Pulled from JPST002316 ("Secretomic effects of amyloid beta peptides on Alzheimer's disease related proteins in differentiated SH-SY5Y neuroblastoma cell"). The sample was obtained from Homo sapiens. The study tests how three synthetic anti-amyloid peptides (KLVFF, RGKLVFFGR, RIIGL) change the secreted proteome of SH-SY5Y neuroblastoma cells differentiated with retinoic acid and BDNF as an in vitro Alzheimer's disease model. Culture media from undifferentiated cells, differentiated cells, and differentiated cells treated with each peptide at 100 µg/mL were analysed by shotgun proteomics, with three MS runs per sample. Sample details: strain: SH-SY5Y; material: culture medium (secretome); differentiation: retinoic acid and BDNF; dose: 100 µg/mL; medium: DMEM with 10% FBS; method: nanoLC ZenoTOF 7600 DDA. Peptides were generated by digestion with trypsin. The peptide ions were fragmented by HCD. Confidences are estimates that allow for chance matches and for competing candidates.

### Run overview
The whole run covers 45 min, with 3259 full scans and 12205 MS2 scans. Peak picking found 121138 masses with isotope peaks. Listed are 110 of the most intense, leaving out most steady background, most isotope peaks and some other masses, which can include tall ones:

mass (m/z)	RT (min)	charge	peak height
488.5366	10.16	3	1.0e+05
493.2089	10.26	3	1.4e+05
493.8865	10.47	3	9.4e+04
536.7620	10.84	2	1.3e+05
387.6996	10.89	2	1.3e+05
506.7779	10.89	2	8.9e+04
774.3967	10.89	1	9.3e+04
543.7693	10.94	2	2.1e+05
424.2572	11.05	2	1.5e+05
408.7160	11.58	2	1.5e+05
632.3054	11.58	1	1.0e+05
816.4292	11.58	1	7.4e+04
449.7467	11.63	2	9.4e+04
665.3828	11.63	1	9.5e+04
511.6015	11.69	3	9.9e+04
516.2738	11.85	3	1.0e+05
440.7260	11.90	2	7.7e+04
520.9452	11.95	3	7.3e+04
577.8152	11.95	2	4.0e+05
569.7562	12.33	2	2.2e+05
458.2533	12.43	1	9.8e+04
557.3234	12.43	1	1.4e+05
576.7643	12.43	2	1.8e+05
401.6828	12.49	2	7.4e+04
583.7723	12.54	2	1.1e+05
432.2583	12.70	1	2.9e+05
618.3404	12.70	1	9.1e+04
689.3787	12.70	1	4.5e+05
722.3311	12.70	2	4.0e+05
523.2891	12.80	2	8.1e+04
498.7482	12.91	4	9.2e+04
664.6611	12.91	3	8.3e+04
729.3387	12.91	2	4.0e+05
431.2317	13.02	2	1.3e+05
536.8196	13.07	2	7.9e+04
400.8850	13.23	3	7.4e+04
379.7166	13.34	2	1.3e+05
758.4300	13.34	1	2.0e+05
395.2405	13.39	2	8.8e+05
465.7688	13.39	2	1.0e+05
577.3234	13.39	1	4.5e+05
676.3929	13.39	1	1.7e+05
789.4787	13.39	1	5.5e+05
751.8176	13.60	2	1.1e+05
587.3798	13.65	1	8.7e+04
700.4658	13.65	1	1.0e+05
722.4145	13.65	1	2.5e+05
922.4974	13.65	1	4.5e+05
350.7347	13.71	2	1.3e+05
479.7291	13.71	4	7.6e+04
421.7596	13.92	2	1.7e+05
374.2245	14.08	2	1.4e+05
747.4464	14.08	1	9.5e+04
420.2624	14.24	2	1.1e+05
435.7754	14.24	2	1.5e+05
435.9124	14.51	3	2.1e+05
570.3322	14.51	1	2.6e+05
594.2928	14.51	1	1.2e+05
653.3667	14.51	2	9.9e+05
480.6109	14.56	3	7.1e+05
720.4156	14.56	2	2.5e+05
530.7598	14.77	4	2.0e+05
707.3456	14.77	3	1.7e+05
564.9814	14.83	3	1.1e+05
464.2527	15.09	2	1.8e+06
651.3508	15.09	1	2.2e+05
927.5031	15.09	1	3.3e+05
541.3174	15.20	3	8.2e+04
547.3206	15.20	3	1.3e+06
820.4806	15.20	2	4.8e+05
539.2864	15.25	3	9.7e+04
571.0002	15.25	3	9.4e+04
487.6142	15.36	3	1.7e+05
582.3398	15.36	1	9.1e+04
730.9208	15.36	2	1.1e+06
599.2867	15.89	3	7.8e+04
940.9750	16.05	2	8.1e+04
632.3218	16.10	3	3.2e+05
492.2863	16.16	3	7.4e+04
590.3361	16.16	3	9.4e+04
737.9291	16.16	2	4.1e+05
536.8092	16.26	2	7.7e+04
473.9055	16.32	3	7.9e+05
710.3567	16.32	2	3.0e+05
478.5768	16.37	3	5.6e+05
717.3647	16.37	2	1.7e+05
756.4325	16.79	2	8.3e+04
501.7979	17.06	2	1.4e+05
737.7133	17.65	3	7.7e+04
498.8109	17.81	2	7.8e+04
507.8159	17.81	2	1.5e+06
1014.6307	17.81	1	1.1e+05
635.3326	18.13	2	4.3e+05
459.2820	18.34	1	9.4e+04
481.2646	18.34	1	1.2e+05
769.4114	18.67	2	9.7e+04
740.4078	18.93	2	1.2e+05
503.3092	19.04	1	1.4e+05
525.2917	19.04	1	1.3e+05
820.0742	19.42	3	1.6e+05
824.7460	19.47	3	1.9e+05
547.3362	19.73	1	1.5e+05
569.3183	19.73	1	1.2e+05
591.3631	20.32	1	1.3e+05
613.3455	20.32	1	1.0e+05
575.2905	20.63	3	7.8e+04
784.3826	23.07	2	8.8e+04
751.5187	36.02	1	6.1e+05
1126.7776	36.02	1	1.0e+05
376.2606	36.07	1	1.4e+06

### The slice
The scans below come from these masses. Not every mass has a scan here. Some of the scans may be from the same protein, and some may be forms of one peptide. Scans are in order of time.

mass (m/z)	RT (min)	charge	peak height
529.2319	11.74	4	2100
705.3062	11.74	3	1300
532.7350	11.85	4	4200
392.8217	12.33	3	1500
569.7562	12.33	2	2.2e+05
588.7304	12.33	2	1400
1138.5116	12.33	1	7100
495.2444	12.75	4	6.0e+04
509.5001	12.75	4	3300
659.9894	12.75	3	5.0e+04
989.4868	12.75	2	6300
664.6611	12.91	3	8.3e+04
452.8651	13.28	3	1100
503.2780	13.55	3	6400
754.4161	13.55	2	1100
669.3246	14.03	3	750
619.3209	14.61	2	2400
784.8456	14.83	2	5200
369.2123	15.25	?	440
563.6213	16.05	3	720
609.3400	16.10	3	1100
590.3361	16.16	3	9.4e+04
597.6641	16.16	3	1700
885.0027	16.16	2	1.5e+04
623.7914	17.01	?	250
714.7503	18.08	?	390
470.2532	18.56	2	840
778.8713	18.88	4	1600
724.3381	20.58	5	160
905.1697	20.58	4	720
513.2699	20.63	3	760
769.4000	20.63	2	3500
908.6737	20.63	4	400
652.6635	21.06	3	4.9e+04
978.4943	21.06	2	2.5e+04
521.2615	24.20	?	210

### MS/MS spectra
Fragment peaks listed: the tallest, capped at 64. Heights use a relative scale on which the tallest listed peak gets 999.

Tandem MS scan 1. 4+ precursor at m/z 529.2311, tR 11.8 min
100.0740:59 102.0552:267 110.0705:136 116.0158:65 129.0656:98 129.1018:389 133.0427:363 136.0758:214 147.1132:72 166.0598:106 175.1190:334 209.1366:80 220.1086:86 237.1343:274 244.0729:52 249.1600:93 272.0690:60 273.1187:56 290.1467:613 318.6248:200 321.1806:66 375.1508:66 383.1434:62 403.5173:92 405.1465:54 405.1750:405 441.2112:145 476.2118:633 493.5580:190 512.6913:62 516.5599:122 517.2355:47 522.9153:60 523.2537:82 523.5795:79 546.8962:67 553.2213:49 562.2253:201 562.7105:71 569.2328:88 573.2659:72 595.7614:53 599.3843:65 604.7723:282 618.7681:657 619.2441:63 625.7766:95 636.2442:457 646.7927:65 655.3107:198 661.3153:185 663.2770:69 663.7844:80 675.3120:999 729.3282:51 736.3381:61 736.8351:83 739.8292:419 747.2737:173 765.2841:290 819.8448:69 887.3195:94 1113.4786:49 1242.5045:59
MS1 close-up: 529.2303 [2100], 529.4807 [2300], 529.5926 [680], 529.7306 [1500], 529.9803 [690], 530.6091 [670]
Fragment annotation: 102.0552: imm(E), 110.0705: imm(H), 133.0427: imm(C(cam)), 175.1190: y_1, 209.1366: a_2, 237.1343: b_2, 273.1187: y_2-NH3, 290.1467: y_2, 318.6248: y_5++, 375.1508: b_9+++, 383.1434: y_6++, 405.1750: y_3, 476.2118: y_4, 493.5580: b_12+++, 546.8962: b_13+++, 553.2213: b_9-H2O++, 562.2253: b_9++, 618.7681: b_10++, 636.2442: y_5, 675.3120: b_11++, 739.8292: b_12++, 747.2737: y_6-H2O, 765.2841: y_6, 819.8448: b_13++
Suggested sequence: VHKEC[Carbamidomethyl]C[Carbamidomethyl]HGDLLEC[Carbamidomethyl]ADDR
Assignment confidence: very high, 99%

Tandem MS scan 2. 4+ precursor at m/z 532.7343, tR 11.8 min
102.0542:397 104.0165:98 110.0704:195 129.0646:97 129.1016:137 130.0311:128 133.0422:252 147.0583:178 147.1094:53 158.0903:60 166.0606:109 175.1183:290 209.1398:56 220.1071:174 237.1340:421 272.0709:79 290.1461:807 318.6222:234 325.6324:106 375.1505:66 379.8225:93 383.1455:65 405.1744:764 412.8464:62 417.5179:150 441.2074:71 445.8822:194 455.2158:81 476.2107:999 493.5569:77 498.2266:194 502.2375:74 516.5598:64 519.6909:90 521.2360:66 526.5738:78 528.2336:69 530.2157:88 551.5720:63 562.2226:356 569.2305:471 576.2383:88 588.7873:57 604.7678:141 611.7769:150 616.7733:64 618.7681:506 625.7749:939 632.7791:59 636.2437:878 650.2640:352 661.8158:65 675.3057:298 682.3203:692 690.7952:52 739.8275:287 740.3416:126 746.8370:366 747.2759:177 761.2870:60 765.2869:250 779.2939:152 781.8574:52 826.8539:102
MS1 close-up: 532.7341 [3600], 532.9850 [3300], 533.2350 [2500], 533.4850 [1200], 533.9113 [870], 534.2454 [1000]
Fragment annotation: 102.0542: imm(E), 110.0704: imm(H), 133.0422: imm(C(cam)), 158.0903: y_1-NH3, 175.1183: y_1, 209.1398: a_2, 237.1340: b_2, 290.1461: y_2, 318.6222: y_5++, 379.8225: b_9+++, 383.1455: y_6++, 405.1744: y_3, 417.5179: b_10+++, 455.2158: b_11+++, 476.2107: y_4, 498.2266: b_12+++, 528.2336: parent-H2O++++, 551.5720: b_13+++, 569.2305: b_9++, 616.7733: b_10-H2O++, 625.7749: b_10++, 636.2437: y_5, 682.3203: b_11++, 746.8370: b_12++, 747.2759: y_6-H2O, 765.2869: y_6, 826.8539: b_13++
Suggested sequence: VHKE[Methyl]C[Carbamidomethyl]C[Carbamidomethyl]HGDLLEC[Carbamidomethyl]ADDR
Assignment confidence: very low, 35%
Not ruled out: VHKEC[Carbamidomethyl]C[Carbamidomethyl]HGD[Methyl]LLEC[Carbamidomethyl]ADDR (very low, 30%); VHK[Methyl]EC[Carbamidomethyl]C[Carbamidomethyl]HGDLLEC[Carbamidomethyl]ADDR (very low, 15%); VHKEC[Carbamidomethyl]C[Carbamidomethyl]HGDLLE[Methyl]C[Carbamidomethyl]ADDR (very low, 10%)
The peaks do not settle the modification site.

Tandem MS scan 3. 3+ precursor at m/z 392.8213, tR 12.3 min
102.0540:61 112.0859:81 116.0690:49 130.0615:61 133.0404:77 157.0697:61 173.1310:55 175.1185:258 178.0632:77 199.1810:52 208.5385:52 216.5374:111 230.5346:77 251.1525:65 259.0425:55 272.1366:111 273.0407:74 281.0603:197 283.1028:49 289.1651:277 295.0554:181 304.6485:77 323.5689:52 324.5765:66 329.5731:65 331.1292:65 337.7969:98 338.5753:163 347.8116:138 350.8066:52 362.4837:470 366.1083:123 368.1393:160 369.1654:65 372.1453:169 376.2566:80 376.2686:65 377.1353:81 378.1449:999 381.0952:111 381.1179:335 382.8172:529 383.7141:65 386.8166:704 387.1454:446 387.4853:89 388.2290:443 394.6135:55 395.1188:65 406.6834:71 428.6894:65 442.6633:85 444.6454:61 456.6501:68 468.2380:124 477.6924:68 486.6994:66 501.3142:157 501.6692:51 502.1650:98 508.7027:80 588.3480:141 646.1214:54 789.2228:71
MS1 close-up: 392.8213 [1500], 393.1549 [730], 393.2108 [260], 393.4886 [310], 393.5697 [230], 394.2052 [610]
Fragment annotation: 112.0859: imm(R-NH3), 133.0404: a_1, 175.1185: y_1, 272.1366: y_2-NH3, 289.1651: y_2, 369.1654: y_6-H2O++, 386.8166: parent-H2O+++, 387.1454: parent-NH3+++, 388.2290: y_3, 428.6894: y_7++, 501.3142: y_4, 508.7027: y_8++, 588.3480: y_5, 789.2228: b_6
Suggested sequence: C[Carbamidomethyl]C[Carbamidomethyl]TESLVNR, carrying a calcium ion in place of two protons (+37.947 Da) at an undetermined site
Assignment confidence: high, 90%

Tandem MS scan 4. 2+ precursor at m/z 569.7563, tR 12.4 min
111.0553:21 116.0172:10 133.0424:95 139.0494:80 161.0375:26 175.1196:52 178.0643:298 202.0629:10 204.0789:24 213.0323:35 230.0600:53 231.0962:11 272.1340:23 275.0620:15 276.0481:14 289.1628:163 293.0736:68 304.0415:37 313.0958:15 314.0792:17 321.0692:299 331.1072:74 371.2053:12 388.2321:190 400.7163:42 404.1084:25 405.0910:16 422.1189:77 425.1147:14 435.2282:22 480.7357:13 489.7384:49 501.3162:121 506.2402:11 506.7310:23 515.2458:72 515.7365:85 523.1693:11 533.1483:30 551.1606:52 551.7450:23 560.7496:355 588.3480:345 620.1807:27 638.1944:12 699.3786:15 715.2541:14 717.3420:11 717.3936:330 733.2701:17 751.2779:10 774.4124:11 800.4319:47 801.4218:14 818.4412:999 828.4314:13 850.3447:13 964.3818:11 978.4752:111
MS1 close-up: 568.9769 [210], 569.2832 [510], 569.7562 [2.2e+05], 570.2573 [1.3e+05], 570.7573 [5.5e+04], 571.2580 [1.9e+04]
Relative to scan 3, this peptide measures about 37.94 Da lighter. The peaks in common include that scan's y_1, y_2, y_3, y_4 and y_5. Moved by the same mass, divided by the ion's charge: scan 3's b_6 to 751.2779, y_8++ to 489.7384.
Fragment annotation: 133.0424: a_1, 175.1196: y_1, 231.0962: int TE, 272.1340: y_2-NH3, 289.1628: y_2, 293.0736: a_2, 321.0692: b_2, 371.2053: y_3-NH3, 388.2321: y_3, 400.7163: y_7-H2O++, 404.1084: b_3-H2O, 422.1189: b_3, 480.7357: y_8-H2O++, 489.7384: y_8++, 501.3162: y_4, 523.1693: a_4, 533.1483: b_4-H2O, 551.1606: b_4, 560.7496: parent-H2O++, 588.3480: y_5, 620.1807: b_5-H2O, 638.1944: b_5, 699.3786: y_6-H2O, 717.3936: y_6, 733.2701: b_6-H2O, 751.2779: b_6, 800.4319: y_7-H2O, 801.4218: y_7-NH3, 818.4412: y_7, 850.3447: b_7, 964.3818: b_8, 978.4752: y_8
Suggested sequence: C[Carbamidomethyl]C[Carbamidomethyl]TESLVNR
Assignment confidence: very high, 99%

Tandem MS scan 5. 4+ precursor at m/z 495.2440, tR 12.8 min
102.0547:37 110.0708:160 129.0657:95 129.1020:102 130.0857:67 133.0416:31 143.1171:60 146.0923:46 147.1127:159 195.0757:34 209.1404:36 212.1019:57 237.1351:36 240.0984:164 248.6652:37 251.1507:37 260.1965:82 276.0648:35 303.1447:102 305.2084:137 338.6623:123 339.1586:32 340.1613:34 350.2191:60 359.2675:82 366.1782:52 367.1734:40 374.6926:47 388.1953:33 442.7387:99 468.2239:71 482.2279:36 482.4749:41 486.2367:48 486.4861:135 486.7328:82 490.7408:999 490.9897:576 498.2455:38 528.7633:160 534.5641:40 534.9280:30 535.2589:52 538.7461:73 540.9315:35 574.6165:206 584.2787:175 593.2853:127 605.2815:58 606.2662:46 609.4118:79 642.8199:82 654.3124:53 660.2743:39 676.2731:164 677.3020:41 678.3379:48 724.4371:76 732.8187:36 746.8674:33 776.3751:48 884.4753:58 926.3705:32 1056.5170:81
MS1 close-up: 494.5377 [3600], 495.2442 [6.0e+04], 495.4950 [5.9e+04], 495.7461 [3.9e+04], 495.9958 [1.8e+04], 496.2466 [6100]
Fragment annotation: 102.0547: imm(E), 110.0708: imm(H), 129.1020: y_1-H2O, 130.0857: y_1-NH3, 147.1127: y_1, 209.1404: int HV-CO, 237.1351: int HV, 240.0984: b_2-NH3, 248.6652: y_4++, 251.1507: int IH, 260.1965: y_2, 276.0648: int DC[Carbamidomethyl], 303.1447: b_5-H2O++, 305.2084: y_5++, 338.6623: b_6-H2O++, 339.1586: b_6-NH3++, 340.1613: b_3-H2O, 350.2191: int IHV, 359.2675: y_3, 366.1782: int DIH, 367.1734: int TQH, 388.1953: b_7-H2O++, 442.7387: y_7++, 468.2239: b_4-H2O, 486.2367: b_4, 490.7408: parent-H2O++++, 490.9897: parent-NH3++++, 498.2455: y_13+++, 528.7633: y_9++, 538.7461: b_10-H2O++, 540.9315: y_14+++, 574.6165: y_15+++, 584.2787: y_10-H2O++, 593.2853: y_10++, 605.2815: b_5-H2O, 606.2662: b_5-NH3, 609.4118: y_5, 642.8199: y_11++, 676.2731: b_12-H2O++, 677.3020: b_6-NH3, 678.3379: y_12++, 724.4371: y_6, 732.8187: b_13-H2O++, 746.8674: y_13++, 776.3751: b_7-NH3, 884.4753: y_7, 1056.5170: y_9
Suggested sequence: QQTQHAVEGDC[Carbamidomethyl]DIHVLK
Assignment confidence: very high, 99%

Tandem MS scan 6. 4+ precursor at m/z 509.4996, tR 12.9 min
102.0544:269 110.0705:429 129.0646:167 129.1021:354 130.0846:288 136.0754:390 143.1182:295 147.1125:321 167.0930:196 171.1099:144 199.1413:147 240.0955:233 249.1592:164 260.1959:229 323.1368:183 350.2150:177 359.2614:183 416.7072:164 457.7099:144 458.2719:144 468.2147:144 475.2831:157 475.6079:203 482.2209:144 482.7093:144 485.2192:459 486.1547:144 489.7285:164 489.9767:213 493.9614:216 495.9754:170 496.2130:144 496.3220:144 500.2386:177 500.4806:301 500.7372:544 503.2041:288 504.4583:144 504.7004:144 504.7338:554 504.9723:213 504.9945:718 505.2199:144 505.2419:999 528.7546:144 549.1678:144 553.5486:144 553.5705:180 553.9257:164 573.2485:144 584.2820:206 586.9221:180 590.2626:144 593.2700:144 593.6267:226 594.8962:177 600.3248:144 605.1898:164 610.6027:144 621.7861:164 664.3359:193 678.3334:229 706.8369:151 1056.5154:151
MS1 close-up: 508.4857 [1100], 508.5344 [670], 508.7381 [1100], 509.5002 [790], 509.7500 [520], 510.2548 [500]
Fragment annotation: 102.0544: imm(E), 110.0705: imm(H), 129.1021: y_1-H2O, 130.0846: y_1-NH3, 147.1125: y_1, 240.0955: b_2-NH3, 260.1959: y_2, 350.2150: int IHV, 359.2614: y_3, 416.7072: b_7-H2O++, 468.2147: b_4-H2O, 496.3220: y_4, 504.9945: parent-H2O++++, 505.2419: parent-NH3++++, 528.7546: y_9++, 584.2820: y_10-H2O++, 593.6267: y_15+++, 678.3334: y_12++, 1056.5154: y_9
Suggested sequence: QQTQH[Carbamidomethyl]AVEGDC[Carbamidomethyl]DIHVLK
Assignment confidence: low, 45%
Not ruled out: QQTQHAVE[Carbamidomethyl]GDC[Carbamidomethyl]DIHVLK (very low, 25%)
The peaks do not settle the modification site.

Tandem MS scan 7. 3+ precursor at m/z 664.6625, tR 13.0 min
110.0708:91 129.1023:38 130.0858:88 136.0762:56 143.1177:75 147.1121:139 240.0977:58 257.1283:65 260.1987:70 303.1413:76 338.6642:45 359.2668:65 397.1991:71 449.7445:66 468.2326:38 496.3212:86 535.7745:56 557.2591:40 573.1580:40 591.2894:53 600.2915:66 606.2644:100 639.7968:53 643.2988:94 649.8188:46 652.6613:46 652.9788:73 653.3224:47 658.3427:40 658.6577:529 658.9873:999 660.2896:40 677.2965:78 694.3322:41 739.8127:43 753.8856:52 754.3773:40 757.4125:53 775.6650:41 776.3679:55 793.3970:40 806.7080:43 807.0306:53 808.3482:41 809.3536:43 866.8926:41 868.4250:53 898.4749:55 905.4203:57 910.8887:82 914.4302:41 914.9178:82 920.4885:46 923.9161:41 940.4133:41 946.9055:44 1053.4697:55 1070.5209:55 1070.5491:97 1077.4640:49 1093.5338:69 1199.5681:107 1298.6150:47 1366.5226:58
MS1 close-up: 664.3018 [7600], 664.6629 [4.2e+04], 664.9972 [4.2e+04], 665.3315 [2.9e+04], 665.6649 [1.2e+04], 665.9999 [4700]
Relative to scan 5, this peptide measures about 14.02 Da heavier. Shared peaks include that scan's y_1, y_2 and y_3. Shifted by that mass, divided by the ion's charge: scan 5's y_7 to 898.4749, y_7++ to 449.7445, y_9 to 1070.5209, y_9++ to 535.7745, y_10++ to 600.2915.
Fragment annotation: 110.0708: imm(H), 129.1023: y_1-H2O, 130.0858: y_1-NH3, 147.1121: y_1, 240.0977: b_2-NH3, 257.1283: b_2, 260.1987: y_2, 303.1413: b_5-H2O++, 338.6642: b_6-H2O++, 359.2668: y_3, 397.1991: b_7++, 449.7445: y_7++, 496.3212: y_4, 535.7745: y_9++, 591.2894: y_10-H2O++, 600.2915: y_10++, 606.2644: b_5-NH3, 649.8188: y_11++, 658.6577: parent-H2O+++, 658.9873: parent-NH3+++, 677.2965: b_6-NH3, 694.3322: b_6, 739.8127: b_13-H2O++, 753.8856: y_13++, 776.3679: b_7-NH3, 793.3970: b_7, 808.3482: b_14-H2O++, 866.8926: b_15++, 868.4250: y_15++, 898.4749: y_7, 905.4203: b_8-NH3, 914.4302: b_16-H2O++, 914.9178: b_16-NH3++, 1070.5209: y_9, 1077.4640: b_10-NH3, 1199.5681: y_10, 1298.6150: y_11, 1366.5226: b_12-NH3
Suggested sequence: QQTQHAVEGDC[Propionamide]DIHVLK
Assignment confidence: moderate, 70%

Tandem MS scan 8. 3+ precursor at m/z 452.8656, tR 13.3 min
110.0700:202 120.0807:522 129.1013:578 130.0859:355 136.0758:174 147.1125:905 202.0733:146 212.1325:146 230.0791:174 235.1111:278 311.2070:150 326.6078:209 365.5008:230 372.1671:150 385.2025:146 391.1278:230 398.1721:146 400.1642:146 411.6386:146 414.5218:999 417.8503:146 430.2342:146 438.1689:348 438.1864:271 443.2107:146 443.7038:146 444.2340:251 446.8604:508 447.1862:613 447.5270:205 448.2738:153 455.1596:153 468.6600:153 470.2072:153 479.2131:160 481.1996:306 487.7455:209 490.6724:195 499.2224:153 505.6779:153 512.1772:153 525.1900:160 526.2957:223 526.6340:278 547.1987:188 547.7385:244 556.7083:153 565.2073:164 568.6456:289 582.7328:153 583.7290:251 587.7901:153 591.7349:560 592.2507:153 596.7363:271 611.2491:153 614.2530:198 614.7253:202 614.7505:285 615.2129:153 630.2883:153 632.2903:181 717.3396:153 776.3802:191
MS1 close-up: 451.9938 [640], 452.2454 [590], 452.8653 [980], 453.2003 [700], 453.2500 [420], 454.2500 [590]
Fragment annotation: 110.0700: imm(H), 120.0807: imm(F), 129.1013: y_1-H2O, 130.0859: y_1-NH3, 147.1125: y_1, 235.1111: a_2, 372.1671: y_6++, 391.1278: b_6++, 400.1642: b_3, 414.5218: y_10+++, 446.8604: parent-H2O+++, 447.1862: parent-NH3+++, 448.2738: y_4, 455.1596: b_7++, 470.2072: y_8-H2O++, 479.2131: y_8++, 499.2224: b_4, 505.6779: b_8++, 547.1987: b_9-H2O++, 547.7385: y_9++, 596.7363: b_10-H2O++, 614.2530: b_5
Suggested sequence: DFHVDEQTTVK + a calcium ion in place of two protons (+37.947 Da) (site open)
Assignment confidence: high, 90%

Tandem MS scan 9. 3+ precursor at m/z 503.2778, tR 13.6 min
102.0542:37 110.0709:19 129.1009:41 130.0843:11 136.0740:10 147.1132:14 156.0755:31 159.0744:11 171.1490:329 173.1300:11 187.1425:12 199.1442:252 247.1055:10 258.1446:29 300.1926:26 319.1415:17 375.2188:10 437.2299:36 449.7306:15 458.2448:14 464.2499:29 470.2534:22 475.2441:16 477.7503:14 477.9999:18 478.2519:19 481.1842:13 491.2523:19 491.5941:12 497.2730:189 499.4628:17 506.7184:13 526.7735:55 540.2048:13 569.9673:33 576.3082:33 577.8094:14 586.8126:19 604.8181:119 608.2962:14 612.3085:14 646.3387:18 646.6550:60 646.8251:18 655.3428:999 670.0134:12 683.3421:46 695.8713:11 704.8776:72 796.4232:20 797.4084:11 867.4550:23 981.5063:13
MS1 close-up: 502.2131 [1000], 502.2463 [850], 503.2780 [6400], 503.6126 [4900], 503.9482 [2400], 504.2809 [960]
Fragment annotation: 110.0709: imm(H), 136.0740: imm(Y), 156.0755: y_1, 171.1490: a_2, 199.1442: b_2, 258.1446: int VTG, 300.1926: b_3, 319.1415: y_2, 437.2299: y_12+++, 470.2534: y_13+++, 475.2441: y_3, 491.2523: y_8++, 497.2730: parent-H2O+++, 526.7735: y_9++, 576.3082: y_10++, 604.8181: y_11++, 612.3085: y_4, 646.3387: y_12-H2O++, 646.8251: y_12-NH3++, 655.3428: y_12++, 683.3421: y_5, 695.8713: y_13-H2O++, 704.8776: y_13++, 796.4232: y_6, 867.4550: y_7, 981.5063: y_8
Suggested sequence: VVTGVANALAHRYH
Assignment confidence: very high, 99%

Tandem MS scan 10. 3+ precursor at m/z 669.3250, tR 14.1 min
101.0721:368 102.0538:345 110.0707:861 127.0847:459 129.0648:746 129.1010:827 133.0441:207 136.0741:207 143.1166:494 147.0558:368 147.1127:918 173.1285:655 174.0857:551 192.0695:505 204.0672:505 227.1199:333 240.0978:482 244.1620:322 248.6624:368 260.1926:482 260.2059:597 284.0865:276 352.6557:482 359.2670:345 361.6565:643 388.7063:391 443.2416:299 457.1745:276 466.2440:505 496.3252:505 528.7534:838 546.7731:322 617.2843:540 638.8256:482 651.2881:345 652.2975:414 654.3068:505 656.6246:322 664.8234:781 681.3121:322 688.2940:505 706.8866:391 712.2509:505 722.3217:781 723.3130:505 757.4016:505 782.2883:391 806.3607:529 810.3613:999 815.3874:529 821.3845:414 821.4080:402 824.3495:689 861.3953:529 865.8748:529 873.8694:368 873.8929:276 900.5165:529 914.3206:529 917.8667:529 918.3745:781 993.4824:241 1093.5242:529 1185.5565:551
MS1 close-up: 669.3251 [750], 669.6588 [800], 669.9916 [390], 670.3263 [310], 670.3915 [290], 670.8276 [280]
Relative to scan 5, this peptide measures about 28.01 Da heavier. Shared peaks include that scan's y_1, y_2, y_3, y_4++ and y_9++.
Fragment annotation: 101.0721: a_1, 102.0538: imm(E), 110.0707: imm(H), 129.1010: y_1-H2O, 133.0441: imm(C(cam)), 147.1127: y_1, 240.0978: b_2-NH3, 248.6624: y_4++, 260.1926: y_2, 352.6557: b_6-H2O++, 359.2670: y_3, 496.3252: y_4, 528.7534: y_9++, 651.2881: b_5, 722.3217: b_6, 821.3845: b_7, 824.3495: b_14++, 873.8694: b_15++, 1185.5565: y_10
Suggested sequence: QQT[Formyl]QHAVEGDC[Carbamidomethyl]DIHVLK
Assignment confidence: low, 55%
Not ruled out: [Formyl]-QQTQHAVEGDC[Carbamidomethyl]DIHVLK (very low, 30%)
The peaks do not settle the modification site.

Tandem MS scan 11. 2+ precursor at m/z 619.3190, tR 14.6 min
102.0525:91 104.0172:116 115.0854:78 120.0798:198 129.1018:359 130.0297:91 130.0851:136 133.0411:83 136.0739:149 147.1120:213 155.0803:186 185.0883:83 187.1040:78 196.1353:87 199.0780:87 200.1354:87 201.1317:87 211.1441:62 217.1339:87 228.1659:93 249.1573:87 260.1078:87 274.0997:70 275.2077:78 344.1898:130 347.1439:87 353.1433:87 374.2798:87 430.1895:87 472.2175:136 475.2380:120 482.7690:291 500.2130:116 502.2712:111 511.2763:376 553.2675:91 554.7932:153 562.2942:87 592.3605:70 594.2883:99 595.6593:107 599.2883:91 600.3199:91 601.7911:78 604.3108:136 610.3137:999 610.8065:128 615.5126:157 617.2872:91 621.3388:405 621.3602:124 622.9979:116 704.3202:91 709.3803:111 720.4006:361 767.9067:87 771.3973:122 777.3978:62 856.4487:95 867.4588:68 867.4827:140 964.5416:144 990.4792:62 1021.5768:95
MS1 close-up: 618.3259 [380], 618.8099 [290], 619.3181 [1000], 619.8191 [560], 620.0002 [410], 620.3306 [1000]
Fragment annotation: 120.0798: imm(F), 129.1018: y_1-H2O, 130.0851: y_1-NH3, 133.0411: imm(C(cam)), 147.1120: y_1, 155.0803: int GP, 260.1078: int C[Carbamidomethyl]V, 274.0997: b_3, 275.2077: y_2, 353.1433: b_4-H2O, 374.2798: y_3, 482.7690: y_8++, 500.2130: b_5-H2O, 502.2712: y_9-H2O++, 511.2763: y_9++, 554.7932: y_10++, 599.2883: b_6-H2O, 604.3108: y_5-NH3, 610.3137: parent-H2O++, 610.8065: parent-NH3++, 617.2872: b_6, 621.3388: y_5, 704.3202: b_7, 720.4006: y_6, 867.4827: y_7, 964.5416: y_8
Suggested sequence: ESGPFVSC[Carbamidomethyl]VKK
Assignment confidence: very high, 99%

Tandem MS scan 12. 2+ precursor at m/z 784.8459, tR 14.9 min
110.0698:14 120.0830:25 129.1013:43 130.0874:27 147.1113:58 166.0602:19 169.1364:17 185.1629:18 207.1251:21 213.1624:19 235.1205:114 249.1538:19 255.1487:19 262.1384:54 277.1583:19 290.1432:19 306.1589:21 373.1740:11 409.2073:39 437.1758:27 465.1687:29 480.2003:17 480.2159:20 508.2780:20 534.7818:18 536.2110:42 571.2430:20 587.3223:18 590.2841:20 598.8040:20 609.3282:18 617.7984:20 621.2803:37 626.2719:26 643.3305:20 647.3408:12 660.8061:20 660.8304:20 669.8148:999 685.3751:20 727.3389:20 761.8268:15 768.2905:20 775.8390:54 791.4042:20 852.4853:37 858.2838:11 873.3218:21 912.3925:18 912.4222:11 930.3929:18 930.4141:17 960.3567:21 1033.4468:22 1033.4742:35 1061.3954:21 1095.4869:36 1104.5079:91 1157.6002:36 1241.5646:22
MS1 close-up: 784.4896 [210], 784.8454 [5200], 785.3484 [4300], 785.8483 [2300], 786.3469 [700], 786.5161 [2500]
Fragment annotation: 110.0698: imm(H), 120.0830: imm(F), 129.1013: y_1-H2O, 130.0874: y_1-NH3, 147.1113: y_1, 207.1251: int PH-CO, 235.1205: int PH, 262.1384: y_2, 306.1589: int PHA, 409.2073: y_3, 437.1758: a_4, 465.1687: b_4, 480.2003: int PHAC[Propionamide], 508.2780: y_4, 536.2110: b_5, 609.3282: y_5, 621.2803: y_10++, 660.8061: y_11-H2O++, 669.8148: y_11++, 727.3389: y_12++, 775.8390: parent-H2O++, 873.3218: b_7, 960.3567: b_8, 1033.4742: y_8, 1061.3954: b_9, 1104.5079: y_9, 1241.5646: y_10
Suggested sequence: DDPHAC[Propionamide]YSTVFDK
Assignment confidence: moderate, 75%

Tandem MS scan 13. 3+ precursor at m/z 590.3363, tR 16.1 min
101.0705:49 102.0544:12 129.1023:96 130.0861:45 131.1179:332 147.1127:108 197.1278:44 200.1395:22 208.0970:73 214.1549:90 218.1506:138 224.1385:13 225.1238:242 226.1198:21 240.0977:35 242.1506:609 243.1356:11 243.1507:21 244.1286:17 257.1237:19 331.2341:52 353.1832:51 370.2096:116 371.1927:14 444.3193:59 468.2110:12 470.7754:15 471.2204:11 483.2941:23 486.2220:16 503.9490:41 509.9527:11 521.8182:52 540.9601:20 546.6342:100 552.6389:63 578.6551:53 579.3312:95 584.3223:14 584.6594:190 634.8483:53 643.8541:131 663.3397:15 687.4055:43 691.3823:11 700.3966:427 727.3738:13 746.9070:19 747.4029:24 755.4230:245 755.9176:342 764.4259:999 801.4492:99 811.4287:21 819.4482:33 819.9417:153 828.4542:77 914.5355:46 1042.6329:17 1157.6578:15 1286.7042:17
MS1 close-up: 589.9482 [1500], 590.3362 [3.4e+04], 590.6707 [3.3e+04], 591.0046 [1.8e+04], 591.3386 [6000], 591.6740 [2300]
Fragment annotation: 101.0705: imm(Q), 102.0544: imm(E), 129.1023: y_1-H2O, 130.0861: y_1-NH3, 147.1127: y_1, 200.1395: y_2-H2O, 214.1549: a_2, 218.1506: y_2, 224.1385: b_2-H2O, 225.1238: b_2-NH3, 242.1506: b_2, 243.1356: int LE, 244.1286: int DK, 257.1237: int QQ, 331.2341: y_3, 353.1832: b_3-NH3, 370.2096: b_3, 371.1927: int QLE, 444.3193: y_4, 471.2204: int LNNE, 483.2941: b_4, 486.2220: int QLED, 509.9527: y_13+++, 521.8182: y_9++, 552.6389: y_14+++, 579.3312: y_10++, 584.6594: parent-NH3+++, 634.8483: y_11-H2O++, 643.8541: y_11++, 663.3397: b_11++, 687.4055: y_6, 700.3966: y_12++, 755.4230: y_13-H2O++, 755.9176: y_13-NH3++, 764.4259: y_13++, 801.4492: y_7, 819.4482: y_14-H2O++, 819.9417: y_14-NH3++, 828.4542: y_14++, 914.5355: y_8, 1042.6329: y_9, 1157.6578: y_10, 1286.7042: y_11
Suggested sequence: LQQLEDKLNNELLAK
Assignment confidence: very high, 99%

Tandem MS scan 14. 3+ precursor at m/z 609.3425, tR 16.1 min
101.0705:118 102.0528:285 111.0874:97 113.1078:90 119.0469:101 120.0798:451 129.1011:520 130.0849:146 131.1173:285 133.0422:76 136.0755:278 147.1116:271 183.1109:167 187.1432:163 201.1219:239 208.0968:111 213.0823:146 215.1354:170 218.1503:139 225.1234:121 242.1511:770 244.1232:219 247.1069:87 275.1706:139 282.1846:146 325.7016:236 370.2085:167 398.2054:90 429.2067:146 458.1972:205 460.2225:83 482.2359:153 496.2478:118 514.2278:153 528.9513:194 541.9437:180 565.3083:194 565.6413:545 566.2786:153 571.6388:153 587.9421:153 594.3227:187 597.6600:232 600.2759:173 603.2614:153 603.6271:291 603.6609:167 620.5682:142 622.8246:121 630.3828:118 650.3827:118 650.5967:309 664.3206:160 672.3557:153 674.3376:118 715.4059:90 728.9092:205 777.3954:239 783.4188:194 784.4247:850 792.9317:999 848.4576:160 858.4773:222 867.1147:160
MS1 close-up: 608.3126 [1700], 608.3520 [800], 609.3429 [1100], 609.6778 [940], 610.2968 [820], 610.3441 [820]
Relative to scan 13, the neutral mass is about 57.02 Da heavier. Recurring here: that scan's b_2, b_3, y_1 and y_2. Moved by the same mass, divided by the ion's charge: that scan's y_7 to 858.4773, y_11++ to 672.3557, y_12++ to 728.9092, y_13++ to 792.9317.
Fragment annotation: 101.0705: imm(Q), 129.1011: y_1-H2O, 130.0849: y_1-NH3, 147.1116: y_1, 201.1219: y_2-NH3, 218.1503: y_2, 225.1234: b_2-NH3, 242.1511: b_2, 370.2085: b_3, 594.3227: b_5-H2O, 603.6609: parent-NH3+++, 630.3828: y_5, 672.3557: y_11++, 728.9092: y_12++, 784.4247: y_13-NH3++, 792.9317: y_13++, 848.4576: y_14-NH3++, 858.4773: y_7
Suggested sequence: LQQLEDKLNNE[Carbamidomethyl]LLAK
Assignment confidence: moderate, 70%

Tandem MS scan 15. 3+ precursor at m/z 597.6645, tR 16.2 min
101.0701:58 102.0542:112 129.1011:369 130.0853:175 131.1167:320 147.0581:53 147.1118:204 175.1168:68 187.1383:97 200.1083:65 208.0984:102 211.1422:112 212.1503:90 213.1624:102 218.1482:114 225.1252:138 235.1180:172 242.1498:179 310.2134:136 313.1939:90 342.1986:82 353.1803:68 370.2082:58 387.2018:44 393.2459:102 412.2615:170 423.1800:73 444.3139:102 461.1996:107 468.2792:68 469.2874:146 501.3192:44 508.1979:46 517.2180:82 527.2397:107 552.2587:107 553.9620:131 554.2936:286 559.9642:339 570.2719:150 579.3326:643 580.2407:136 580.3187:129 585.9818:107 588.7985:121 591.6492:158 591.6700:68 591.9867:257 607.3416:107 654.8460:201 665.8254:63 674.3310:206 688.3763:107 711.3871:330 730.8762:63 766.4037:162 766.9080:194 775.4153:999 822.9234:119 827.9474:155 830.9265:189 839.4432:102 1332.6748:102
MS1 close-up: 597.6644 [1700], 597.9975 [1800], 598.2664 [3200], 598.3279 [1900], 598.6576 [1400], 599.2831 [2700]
Relative to scan 13, this peptide measures about 21.98 Da heavier. Shared peaks include scan 13's b_2, b_3, y_1, y_2, y_4 and y_10++. Moved by the same mass, divided by the ion's charge: scan 13's b_11++ to 674.3310, y_11++ to 654.8460, y_12++ to 711.3871, y_13++ to 775.4153, y_14++ to 839.4432.
Fragment annotation: 101.0701: imm(Q), 102.0542: imm(E), 129.1011: y_1-H2O, 130.0853: y_1-NH3, 147.1118: y_1, 218.1482: y_2, 225.1252: b_2-NH3, 242.1498: b_2, 353.1803: b_3-NH3, 370.2082: b_3, 444.3139: y_4, 508.1979: int QLE[Cation:Na]D, 559.9642: y_14+++, 579.3326: y_10++, 591.6492: parent-H2O+++, 591.9867: parent-NH3+++, 654.8460: y_11++, 665.8254: b_11-NH3++, 674.3310: b_11++, 711.3871: y_12++, 730.8762: b_12++, 766.4037: y_13-H2O++, 766.9080: y_13-NH3++, 775.4153: y_13++, 822.9234: b_14++, 830.9265: y_14-NH3++, 839.4432: y_14++
Suggested sequence: LQQLEDKLNNELLAK, carrying a sodium ion in place of a proton (+21.982 Da) at an undetermined site
Assignment confidence: high, 90%

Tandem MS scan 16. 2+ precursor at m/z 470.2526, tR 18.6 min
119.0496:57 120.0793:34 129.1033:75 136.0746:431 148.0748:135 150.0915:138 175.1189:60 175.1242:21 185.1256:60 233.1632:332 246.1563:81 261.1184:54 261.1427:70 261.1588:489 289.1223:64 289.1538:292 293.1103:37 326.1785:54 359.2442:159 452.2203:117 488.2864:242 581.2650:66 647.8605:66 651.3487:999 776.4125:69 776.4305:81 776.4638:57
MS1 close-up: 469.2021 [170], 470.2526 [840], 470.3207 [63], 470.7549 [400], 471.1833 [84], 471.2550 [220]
Fragment annotation: 120.0793: imm(F), 136.0746: imm(Y), 148.0748: a_1, 175.1189: y_1, 246.1563: y_2, 261.1588: a_2, 289.1538: b_2, 326.1785: y_5++, 359.2442: y_3, 452.2203: b_3, 488.2864: y_4, 581.2650: b_4, 651.3487: y_5
Suggested sequence: [Formyl]-FIYEIAR
Assignment confidence: moderate, 80%
Protein: Alpha-fetoprotein (AFP, P02771), if the peptide is right

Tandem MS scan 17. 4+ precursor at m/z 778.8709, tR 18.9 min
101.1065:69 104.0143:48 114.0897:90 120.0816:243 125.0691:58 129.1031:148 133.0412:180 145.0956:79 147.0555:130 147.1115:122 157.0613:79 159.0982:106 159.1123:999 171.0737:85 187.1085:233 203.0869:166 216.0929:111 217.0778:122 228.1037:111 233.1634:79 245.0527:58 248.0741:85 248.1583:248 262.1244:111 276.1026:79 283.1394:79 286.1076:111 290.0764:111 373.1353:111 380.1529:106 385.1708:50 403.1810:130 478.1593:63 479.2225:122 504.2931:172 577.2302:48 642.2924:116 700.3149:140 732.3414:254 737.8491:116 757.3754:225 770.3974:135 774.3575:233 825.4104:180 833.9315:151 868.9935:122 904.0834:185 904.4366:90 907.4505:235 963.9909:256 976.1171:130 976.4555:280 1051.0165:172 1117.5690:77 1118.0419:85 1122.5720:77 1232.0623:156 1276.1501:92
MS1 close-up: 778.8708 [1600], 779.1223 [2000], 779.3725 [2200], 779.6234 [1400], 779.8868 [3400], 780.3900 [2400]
Fragment annotation: 101.1065: imm(K), 120.0816: imm(F), 129.1031: y_1-H2O, 133.0412: imm(C(cam)), 147.1115: y_1, 159.1123: a_2, 187.1085: b_2, 248.1583: y_2, 276.1026: int C[Propionamide]T, 290.0764: int DC[Propionamide], 385.1708: b_4-H2O, 403.1810: b_4, 478.1593: int DC[Propionamide]TS, 577.2302: b_5, 774.3575: parent-H2O++++, 825.4104: y_14-NH3++, 833.9315: y_14++, 904.0834: y_22+++, 907.4505: y_15++, 963.9909: y_16++, 976.1171: y_24+++, 976.4555: y_24+++ 13C, 1117.5690: y_18++, 1122.5720: y_9
Suggested sequence: SVTDC[Propionamide]TSNFC[Carbamidomethyl]LFQSNSKDLLFRDDTK
Assignment confidence: low, 40%

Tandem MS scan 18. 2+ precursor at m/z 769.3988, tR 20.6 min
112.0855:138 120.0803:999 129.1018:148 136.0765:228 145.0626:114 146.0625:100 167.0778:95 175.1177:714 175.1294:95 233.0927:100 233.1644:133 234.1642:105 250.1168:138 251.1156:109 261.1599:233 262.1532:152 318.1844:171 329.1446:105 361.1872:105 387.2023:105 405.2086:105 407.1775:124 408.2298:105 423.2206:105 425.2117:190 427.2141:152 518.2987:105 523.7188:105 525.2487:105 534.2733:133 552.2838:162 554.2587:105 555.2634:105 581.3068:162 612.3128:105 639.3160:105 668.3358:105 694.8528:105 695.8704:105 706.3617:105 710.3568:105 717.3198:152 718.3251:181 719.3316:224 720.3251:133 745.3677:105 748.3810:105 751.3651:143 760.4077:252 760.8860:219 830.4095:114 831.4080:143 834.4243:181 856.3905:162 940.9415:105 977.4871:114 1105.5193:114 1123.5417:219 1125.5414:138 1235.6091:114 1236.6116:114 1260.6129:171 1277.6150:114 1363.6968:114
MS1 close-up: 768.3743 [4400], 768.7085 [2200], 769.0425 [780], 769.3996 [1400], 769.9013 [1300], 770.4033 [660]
Fragment annotation: 112.0855: imm(R-NH3), 120.0803: imm(F), 136.0765: imm(Y), 175.1177: y_1, 233.1644: a_2, 261.1599: b_2, 318.1844: b_3, 387.2023: b_4-H2O, 405.2086: b_4, 534.2733: b_5-H2O, 552.2838: b_5, 581.3068: y_4, 639.3160: y_10++, 695.8704: y_11++, 710.3568: y_5, 760.8860: parent-NH3++, 856.3905: y_6-NH3, 1260.6129: y_10-NH3, 1277.6150: y_10
Suggested sequence: FLGSFLYEYSRR
Assignment confidence: very high, 99%

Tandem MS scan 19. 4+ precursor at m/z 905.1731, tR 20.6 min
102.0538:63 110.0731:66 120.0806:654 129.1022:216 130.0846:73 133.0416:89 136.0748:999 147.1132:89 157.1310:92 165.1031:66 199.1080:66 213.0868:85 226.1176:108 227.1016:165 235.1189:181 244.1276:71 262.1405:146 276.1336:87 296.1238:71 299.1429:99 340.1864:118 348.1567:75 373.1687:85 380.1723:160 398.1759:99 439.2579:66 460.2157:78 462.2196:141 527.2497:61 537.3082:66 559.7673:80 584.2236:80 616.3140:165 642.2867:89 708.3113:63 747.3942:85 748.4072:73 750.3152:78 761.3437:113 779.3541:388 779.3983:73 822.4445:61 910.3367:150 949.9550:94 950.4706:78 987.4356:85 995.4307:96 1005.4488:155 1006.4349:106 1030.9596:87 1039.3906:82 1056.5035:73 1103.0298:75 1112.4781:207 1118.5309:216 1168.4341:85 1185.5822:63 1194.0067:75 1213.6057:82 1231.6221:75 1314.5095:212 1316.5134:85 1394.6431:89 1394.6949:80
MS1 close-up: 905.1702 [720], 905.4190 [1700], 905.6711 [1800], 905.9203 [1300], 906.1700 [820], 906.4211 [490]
Fragment annotation: 102.0538: imm(E), 110.0731: imm(H), 120.0806: imm(F), 129.1022: y_1-H2O, 130.0846: y_1-NH3, 133.0416: imm(C(cam)), 136.0748: imm(Y), 147.1132: y_1, 199.1080: int PE-CO, 227.1016: int PE, 235.1189: b_2, 244.1276: y_2-H2O, 262.1405: y_2, 276.1336: int FQ, 340.1864: int PEL, 373.1687: y_3-H2O, 380.1723: b_3-H2O, 398.1759: b_3, 462.2196: y_4, 527.2497: b_4-H2O, 559.7673: b_9++, 584.2236: y_9++, 616.3140: b_10++, 708.3113: b_5, 750.3152: y_6, 761.3437: b_6-H2O, 779.3541: b_6, 779.3983: int PELLYY, 910.3367: y_7, 987.4356: b_8-H2O, 995.4307: y_16++, 1005.4488: b_8, 1030.9596: y_17++, 1039.3906: y_8, 1103.0298: b_18++, 1112.4781: y_18++, 1118.5309: b_9, 1194.0067: y_19++, 1213.6057: b_10-H2O, 1231.6221: b_10, 1314.5095: y_10, 1394.6949: b_11
Suggested sequence: HPYFYAPELLYYANKYNGVFQEC[Carbamidomethyl]C[Carbamidomethyl]QAEDK
Assignment confidence: high, 90%

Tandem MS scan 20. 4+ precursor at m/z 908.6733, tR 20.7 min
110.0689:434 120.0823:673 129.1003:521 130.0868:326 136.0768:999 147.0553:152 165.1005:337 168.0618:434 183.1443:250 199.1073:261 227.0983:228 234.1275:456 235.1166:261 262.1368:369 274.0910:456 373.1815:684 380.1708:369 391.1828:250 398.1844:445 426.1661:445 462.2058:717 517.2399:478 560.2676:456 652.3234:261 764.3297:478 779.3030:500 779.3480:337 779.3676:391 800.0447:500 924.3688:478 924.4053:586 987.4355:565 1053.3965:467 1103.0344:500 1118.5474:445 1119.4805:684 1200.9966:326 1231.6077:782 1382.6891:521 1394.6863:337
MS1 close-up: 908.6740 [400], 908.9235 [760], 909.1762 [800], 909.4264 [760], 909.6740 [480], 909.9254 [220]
Fragment annotation: 110.0689: imm(H), 120.0823: imm(F), 129.1003: y_1-H2O, 130.0868: y_1-NH3, 136.0768: imm(Y), 235.1166: b_2, 262.1368: y_2, 380.1708: b_3-H2O, 391.1828: y_3, 398.1844: b_3, 764.3297: y_6, 779.3480: b_6, 779.3676: b_12++, 924.3688: y_7, 987.4355: b_8-H2O, 1053.3965: y_8, 1103.0344: b_18++, 1118.5474: b_9, 1119.4805: y_18++, 1200.9966: y_19++, 1231.6077: b_10, 1394.6863: b_11
Suggested sequence: HPYFYAPELLYYANKYNGVFQEC[Carbamidomethyl]C[Propionamide]QAEDK
Assignment confidence: low, 40%

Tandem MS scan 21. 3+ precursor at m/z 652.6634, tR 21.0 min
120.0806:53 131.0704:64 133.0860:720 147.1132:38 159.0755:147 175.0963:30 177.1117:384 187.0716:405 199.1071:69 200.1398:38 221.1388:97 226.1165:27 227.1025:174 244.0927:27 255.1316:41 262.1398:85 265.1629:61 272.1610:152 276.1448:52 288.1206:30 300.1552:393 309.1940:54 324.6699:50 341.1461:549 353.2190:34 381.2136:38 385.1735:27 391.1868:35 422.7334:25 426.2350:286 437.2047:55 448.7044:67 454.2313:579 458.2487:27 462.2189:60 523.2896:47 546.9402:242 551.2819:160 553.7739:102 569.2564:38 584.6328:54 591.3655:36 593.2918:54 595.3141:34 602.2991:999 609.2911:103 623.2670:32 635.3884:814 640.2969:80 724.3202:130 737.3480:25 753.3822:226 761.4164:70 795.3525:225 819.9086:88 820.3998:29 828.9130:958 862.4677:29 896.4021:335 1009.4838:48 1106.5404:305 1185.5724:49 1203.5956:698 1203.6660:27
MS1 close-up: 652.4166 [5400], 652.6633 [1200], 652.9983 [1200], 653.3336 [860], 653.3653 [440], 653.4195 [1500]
Fragment annotation: 120.0806: imm(F), 147.1132: y_1, 159.0755: a_2, 187.0716: b_2, 199.1071: int PE-CO, 227.1025: int PE, 244.0927: int EN, 262.1398: y_2, 272.1610: a_3, 288.1206: int TAD, 300.1552: b_3, 341.1461: int PEN, 391.1868: y_3, 448.7044: y_8++, 454.2313: int IPEN, 462.2189: y_4, 551.2819: int PENLP, 553.7739: y_10++, 593.2918: y_11-H2O++, 595.3141: int PPLTAD, 602.2991: y_11++, 609.2911: y_5, 623.2670: b_6-NH3, 640.2969: b_6, 724.3202: y_6, 753.3822: b_7, 795.3525: y_7, 819.9086: y_15-H2O++, 820.3998: y_15-NH3++, 828.9130: y_15++, 896.4021: y_8, 1009.4838: y_9, 1106.5404: y_10, 1185.5724: y_11-H2O, 1203.5956: y_11
Suggested sequence: DAIPENLPPLTADFAEDK
Assignment confidence: very high, 99%

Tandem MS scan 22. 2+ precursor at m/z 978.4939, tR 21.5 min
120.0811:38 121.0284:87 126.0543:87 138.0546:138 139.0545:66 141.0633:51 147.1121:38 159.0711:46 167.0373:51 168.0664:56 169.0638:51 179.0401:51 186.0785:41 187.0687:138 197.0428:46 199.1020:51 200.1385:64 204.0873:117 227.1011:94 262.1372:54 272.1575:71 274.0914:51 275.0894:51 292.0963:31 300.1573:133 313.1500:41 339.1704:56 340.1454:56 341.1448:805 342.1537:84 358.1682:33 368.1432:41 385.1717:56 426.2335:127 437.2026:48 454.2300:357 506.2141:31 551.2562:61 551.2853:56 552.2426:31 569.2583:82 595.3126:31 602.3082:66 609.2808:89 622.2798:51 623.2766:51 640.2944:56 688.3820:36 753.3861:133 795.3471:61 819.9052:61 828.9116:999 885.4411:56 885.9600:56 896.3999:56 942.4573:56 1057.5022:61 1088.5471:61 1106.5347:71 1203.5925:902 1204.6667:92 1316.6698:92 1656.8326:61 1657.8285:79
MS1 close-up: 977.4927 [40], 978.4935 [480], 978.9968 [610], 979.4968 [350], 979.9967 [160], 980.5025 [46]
The same neutral mass as scan 21, at another charge. Recurring here: scan 21's y_2, y_5, y_7, y_8, y_10, y_11, y_11++ and y_15++.
Fragment annotation: 120.0811: imm(F), 147.1121: y_1, 169.0638: b_2-H2O, 187.0687: b_2, 227.1011: int PE, 262.1372: y_2, 272.1575: a_3, 300.1573: b_3, 341.1448: int PEN, 454.2300: int IPEN, 551.2853: int PENLP, 595.3126: int PPLTAD, 602.3082: y_11++, 609.2808: y_5, 622.2798: b_6-H2O, 623.2766: b_6-NH3, 640.2944: b_6, 753.3861: b_7, 795.3471: y_7, 819.9052: y_15-H2O++, 828.9116: y_15++, 885.4411: y_16++, 896.3999: y_8, 1088.5471: y_10-H2O, 1106.5347: y_10, 1203.5925: y_11, 1316.6698: y_12, 1656.8326: y_15, 1657.8285: y_15 13C
Suggested sequence: DAIPENLPPLTADFAEDK
Assignment confidence: very high, 99%

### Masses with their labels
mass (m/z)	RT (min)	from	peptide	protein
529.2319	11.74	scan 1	VHKEC[Carbamidomethyl]C[Carbamidomethyl]HGDLLEC[Carbamidomethyl]ADDR	-
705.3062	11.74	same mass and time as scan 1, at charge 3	VHKEC[Carbamidomethyl]C[Carbamidomethyl]HGDLLEC[Carbamidomethyl]ADDR	-
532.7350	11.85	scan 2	VHKE[Methyl]C[Carbamidomethyl]C[Carbamidomethyl]HGDLLEC[Carbamidomethyl]ADDR (site uncertain)	-
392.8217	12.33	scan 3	C[Carbamidomethyl]C[Carbamidomethyl]TESLVNR with a calcium ion in place of two protons (+37.947 Da) (unlocalised)	-
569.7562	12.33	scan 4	C[Carbamidomethyl]C[Carbamidomethyl]TESLVNR	-
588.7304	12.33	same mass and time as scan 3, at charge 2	C[Carbamidomethyl]C[Carbamidomethyl]TESLVNR, carrying a calcium ion in place of two protons (+37.947 Da) at an undetermined site	-
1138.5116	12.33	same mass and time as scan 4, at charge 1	C[Carbamidomethyl]C[Carbamidomethyl]TESLVNR	-
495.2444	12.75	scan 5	QQTQHAVEGDC[Carbamidomethyl]DIHVLK	-
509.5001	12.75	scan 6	QQTQH[Carbamidomethyl]AVEGDC[Carbamidomethyl]DIHVLK (only a guess)	-
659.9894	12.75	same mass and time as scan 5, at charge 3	QQTQHAVEGDC[Carbamidomethyl]DIHVLK	-
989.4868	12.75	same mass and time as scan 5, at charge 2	QQTQHAVEGDC[Carbamidomethyl]DIHVLK	-
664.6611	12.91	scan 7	QQTQHAVEGDC[Propionamide]DIHVLK (uncertain)	-
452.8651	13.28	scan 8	DFHVDEQTTVK with a calcium ion in place of two protons (+37.947 Da) (unlocalised)	-
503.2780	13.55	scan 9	VVTGVANALAHRYH	-
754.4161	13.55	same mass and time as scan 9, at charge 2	VVTGVANALAHRYH	-
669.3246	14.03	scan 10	QQT[Formyl]QHAVEGDC[Carbamidomethyl]DIHVLK (site uncertain)	-
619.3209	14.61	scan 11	ESGPFVSC[Carbamidomethyl]VKK	-
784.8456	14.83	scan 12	DDPHAC[Propionamide]YSTVFDK (uncertain)	-
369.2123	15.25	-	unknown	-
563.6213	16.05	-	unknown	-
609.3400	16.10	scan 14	LQQLEDKLNNE[Carbamidomethyl]LLAK (uncertain)	-
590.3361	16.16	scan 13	LQQLEDKLNNELLAK	-
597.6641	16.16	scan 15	LQQLEDKLNNELLAK and a sodium ion in place of a proton (+21.982 Da), position not fixed by the fragments	-
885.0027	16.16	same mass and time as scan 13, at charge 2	LQQLEDKLNNELLAK	-
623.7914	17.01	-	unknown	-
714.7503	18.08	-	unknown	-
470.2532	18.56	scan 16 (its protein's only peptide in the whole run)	[Formyl]-FIYEIAR (uncertain)	AFP, if the peptide is right (rests on one peptide)
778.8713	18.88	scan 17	SVTDC[Propionamide]TSNFC[Carbamidomethyl]LFQSNSKDLLFRDDTK (only a guess)	-
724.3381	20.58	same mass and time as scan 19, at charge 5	HPYFYAPELLYYANKYNGVFQEC[Carbamidomethyl]C[Carbamidomethyl]QAEDK	-
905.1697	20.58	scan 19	HPYFYAPELLYYANKYNGVFQEC[Carbamidomethyl]C[Carbamidomethyl]QAEDK	-
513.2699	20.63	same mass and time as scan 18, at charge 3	FLGSFLYEYSRR	-
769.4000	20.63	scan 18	FLGSFLYEYSRR	-
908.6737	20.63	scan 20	HPYFYAPELLYYANKYNGVFQEC[Carbamidomethyl]C[Propionamide]QAEDK (only a guess)	-
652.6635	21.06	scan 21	DAIPENLPPLTADFAEDK	-
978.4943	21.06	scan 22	DAIPENLPPLTADFAEDK	-
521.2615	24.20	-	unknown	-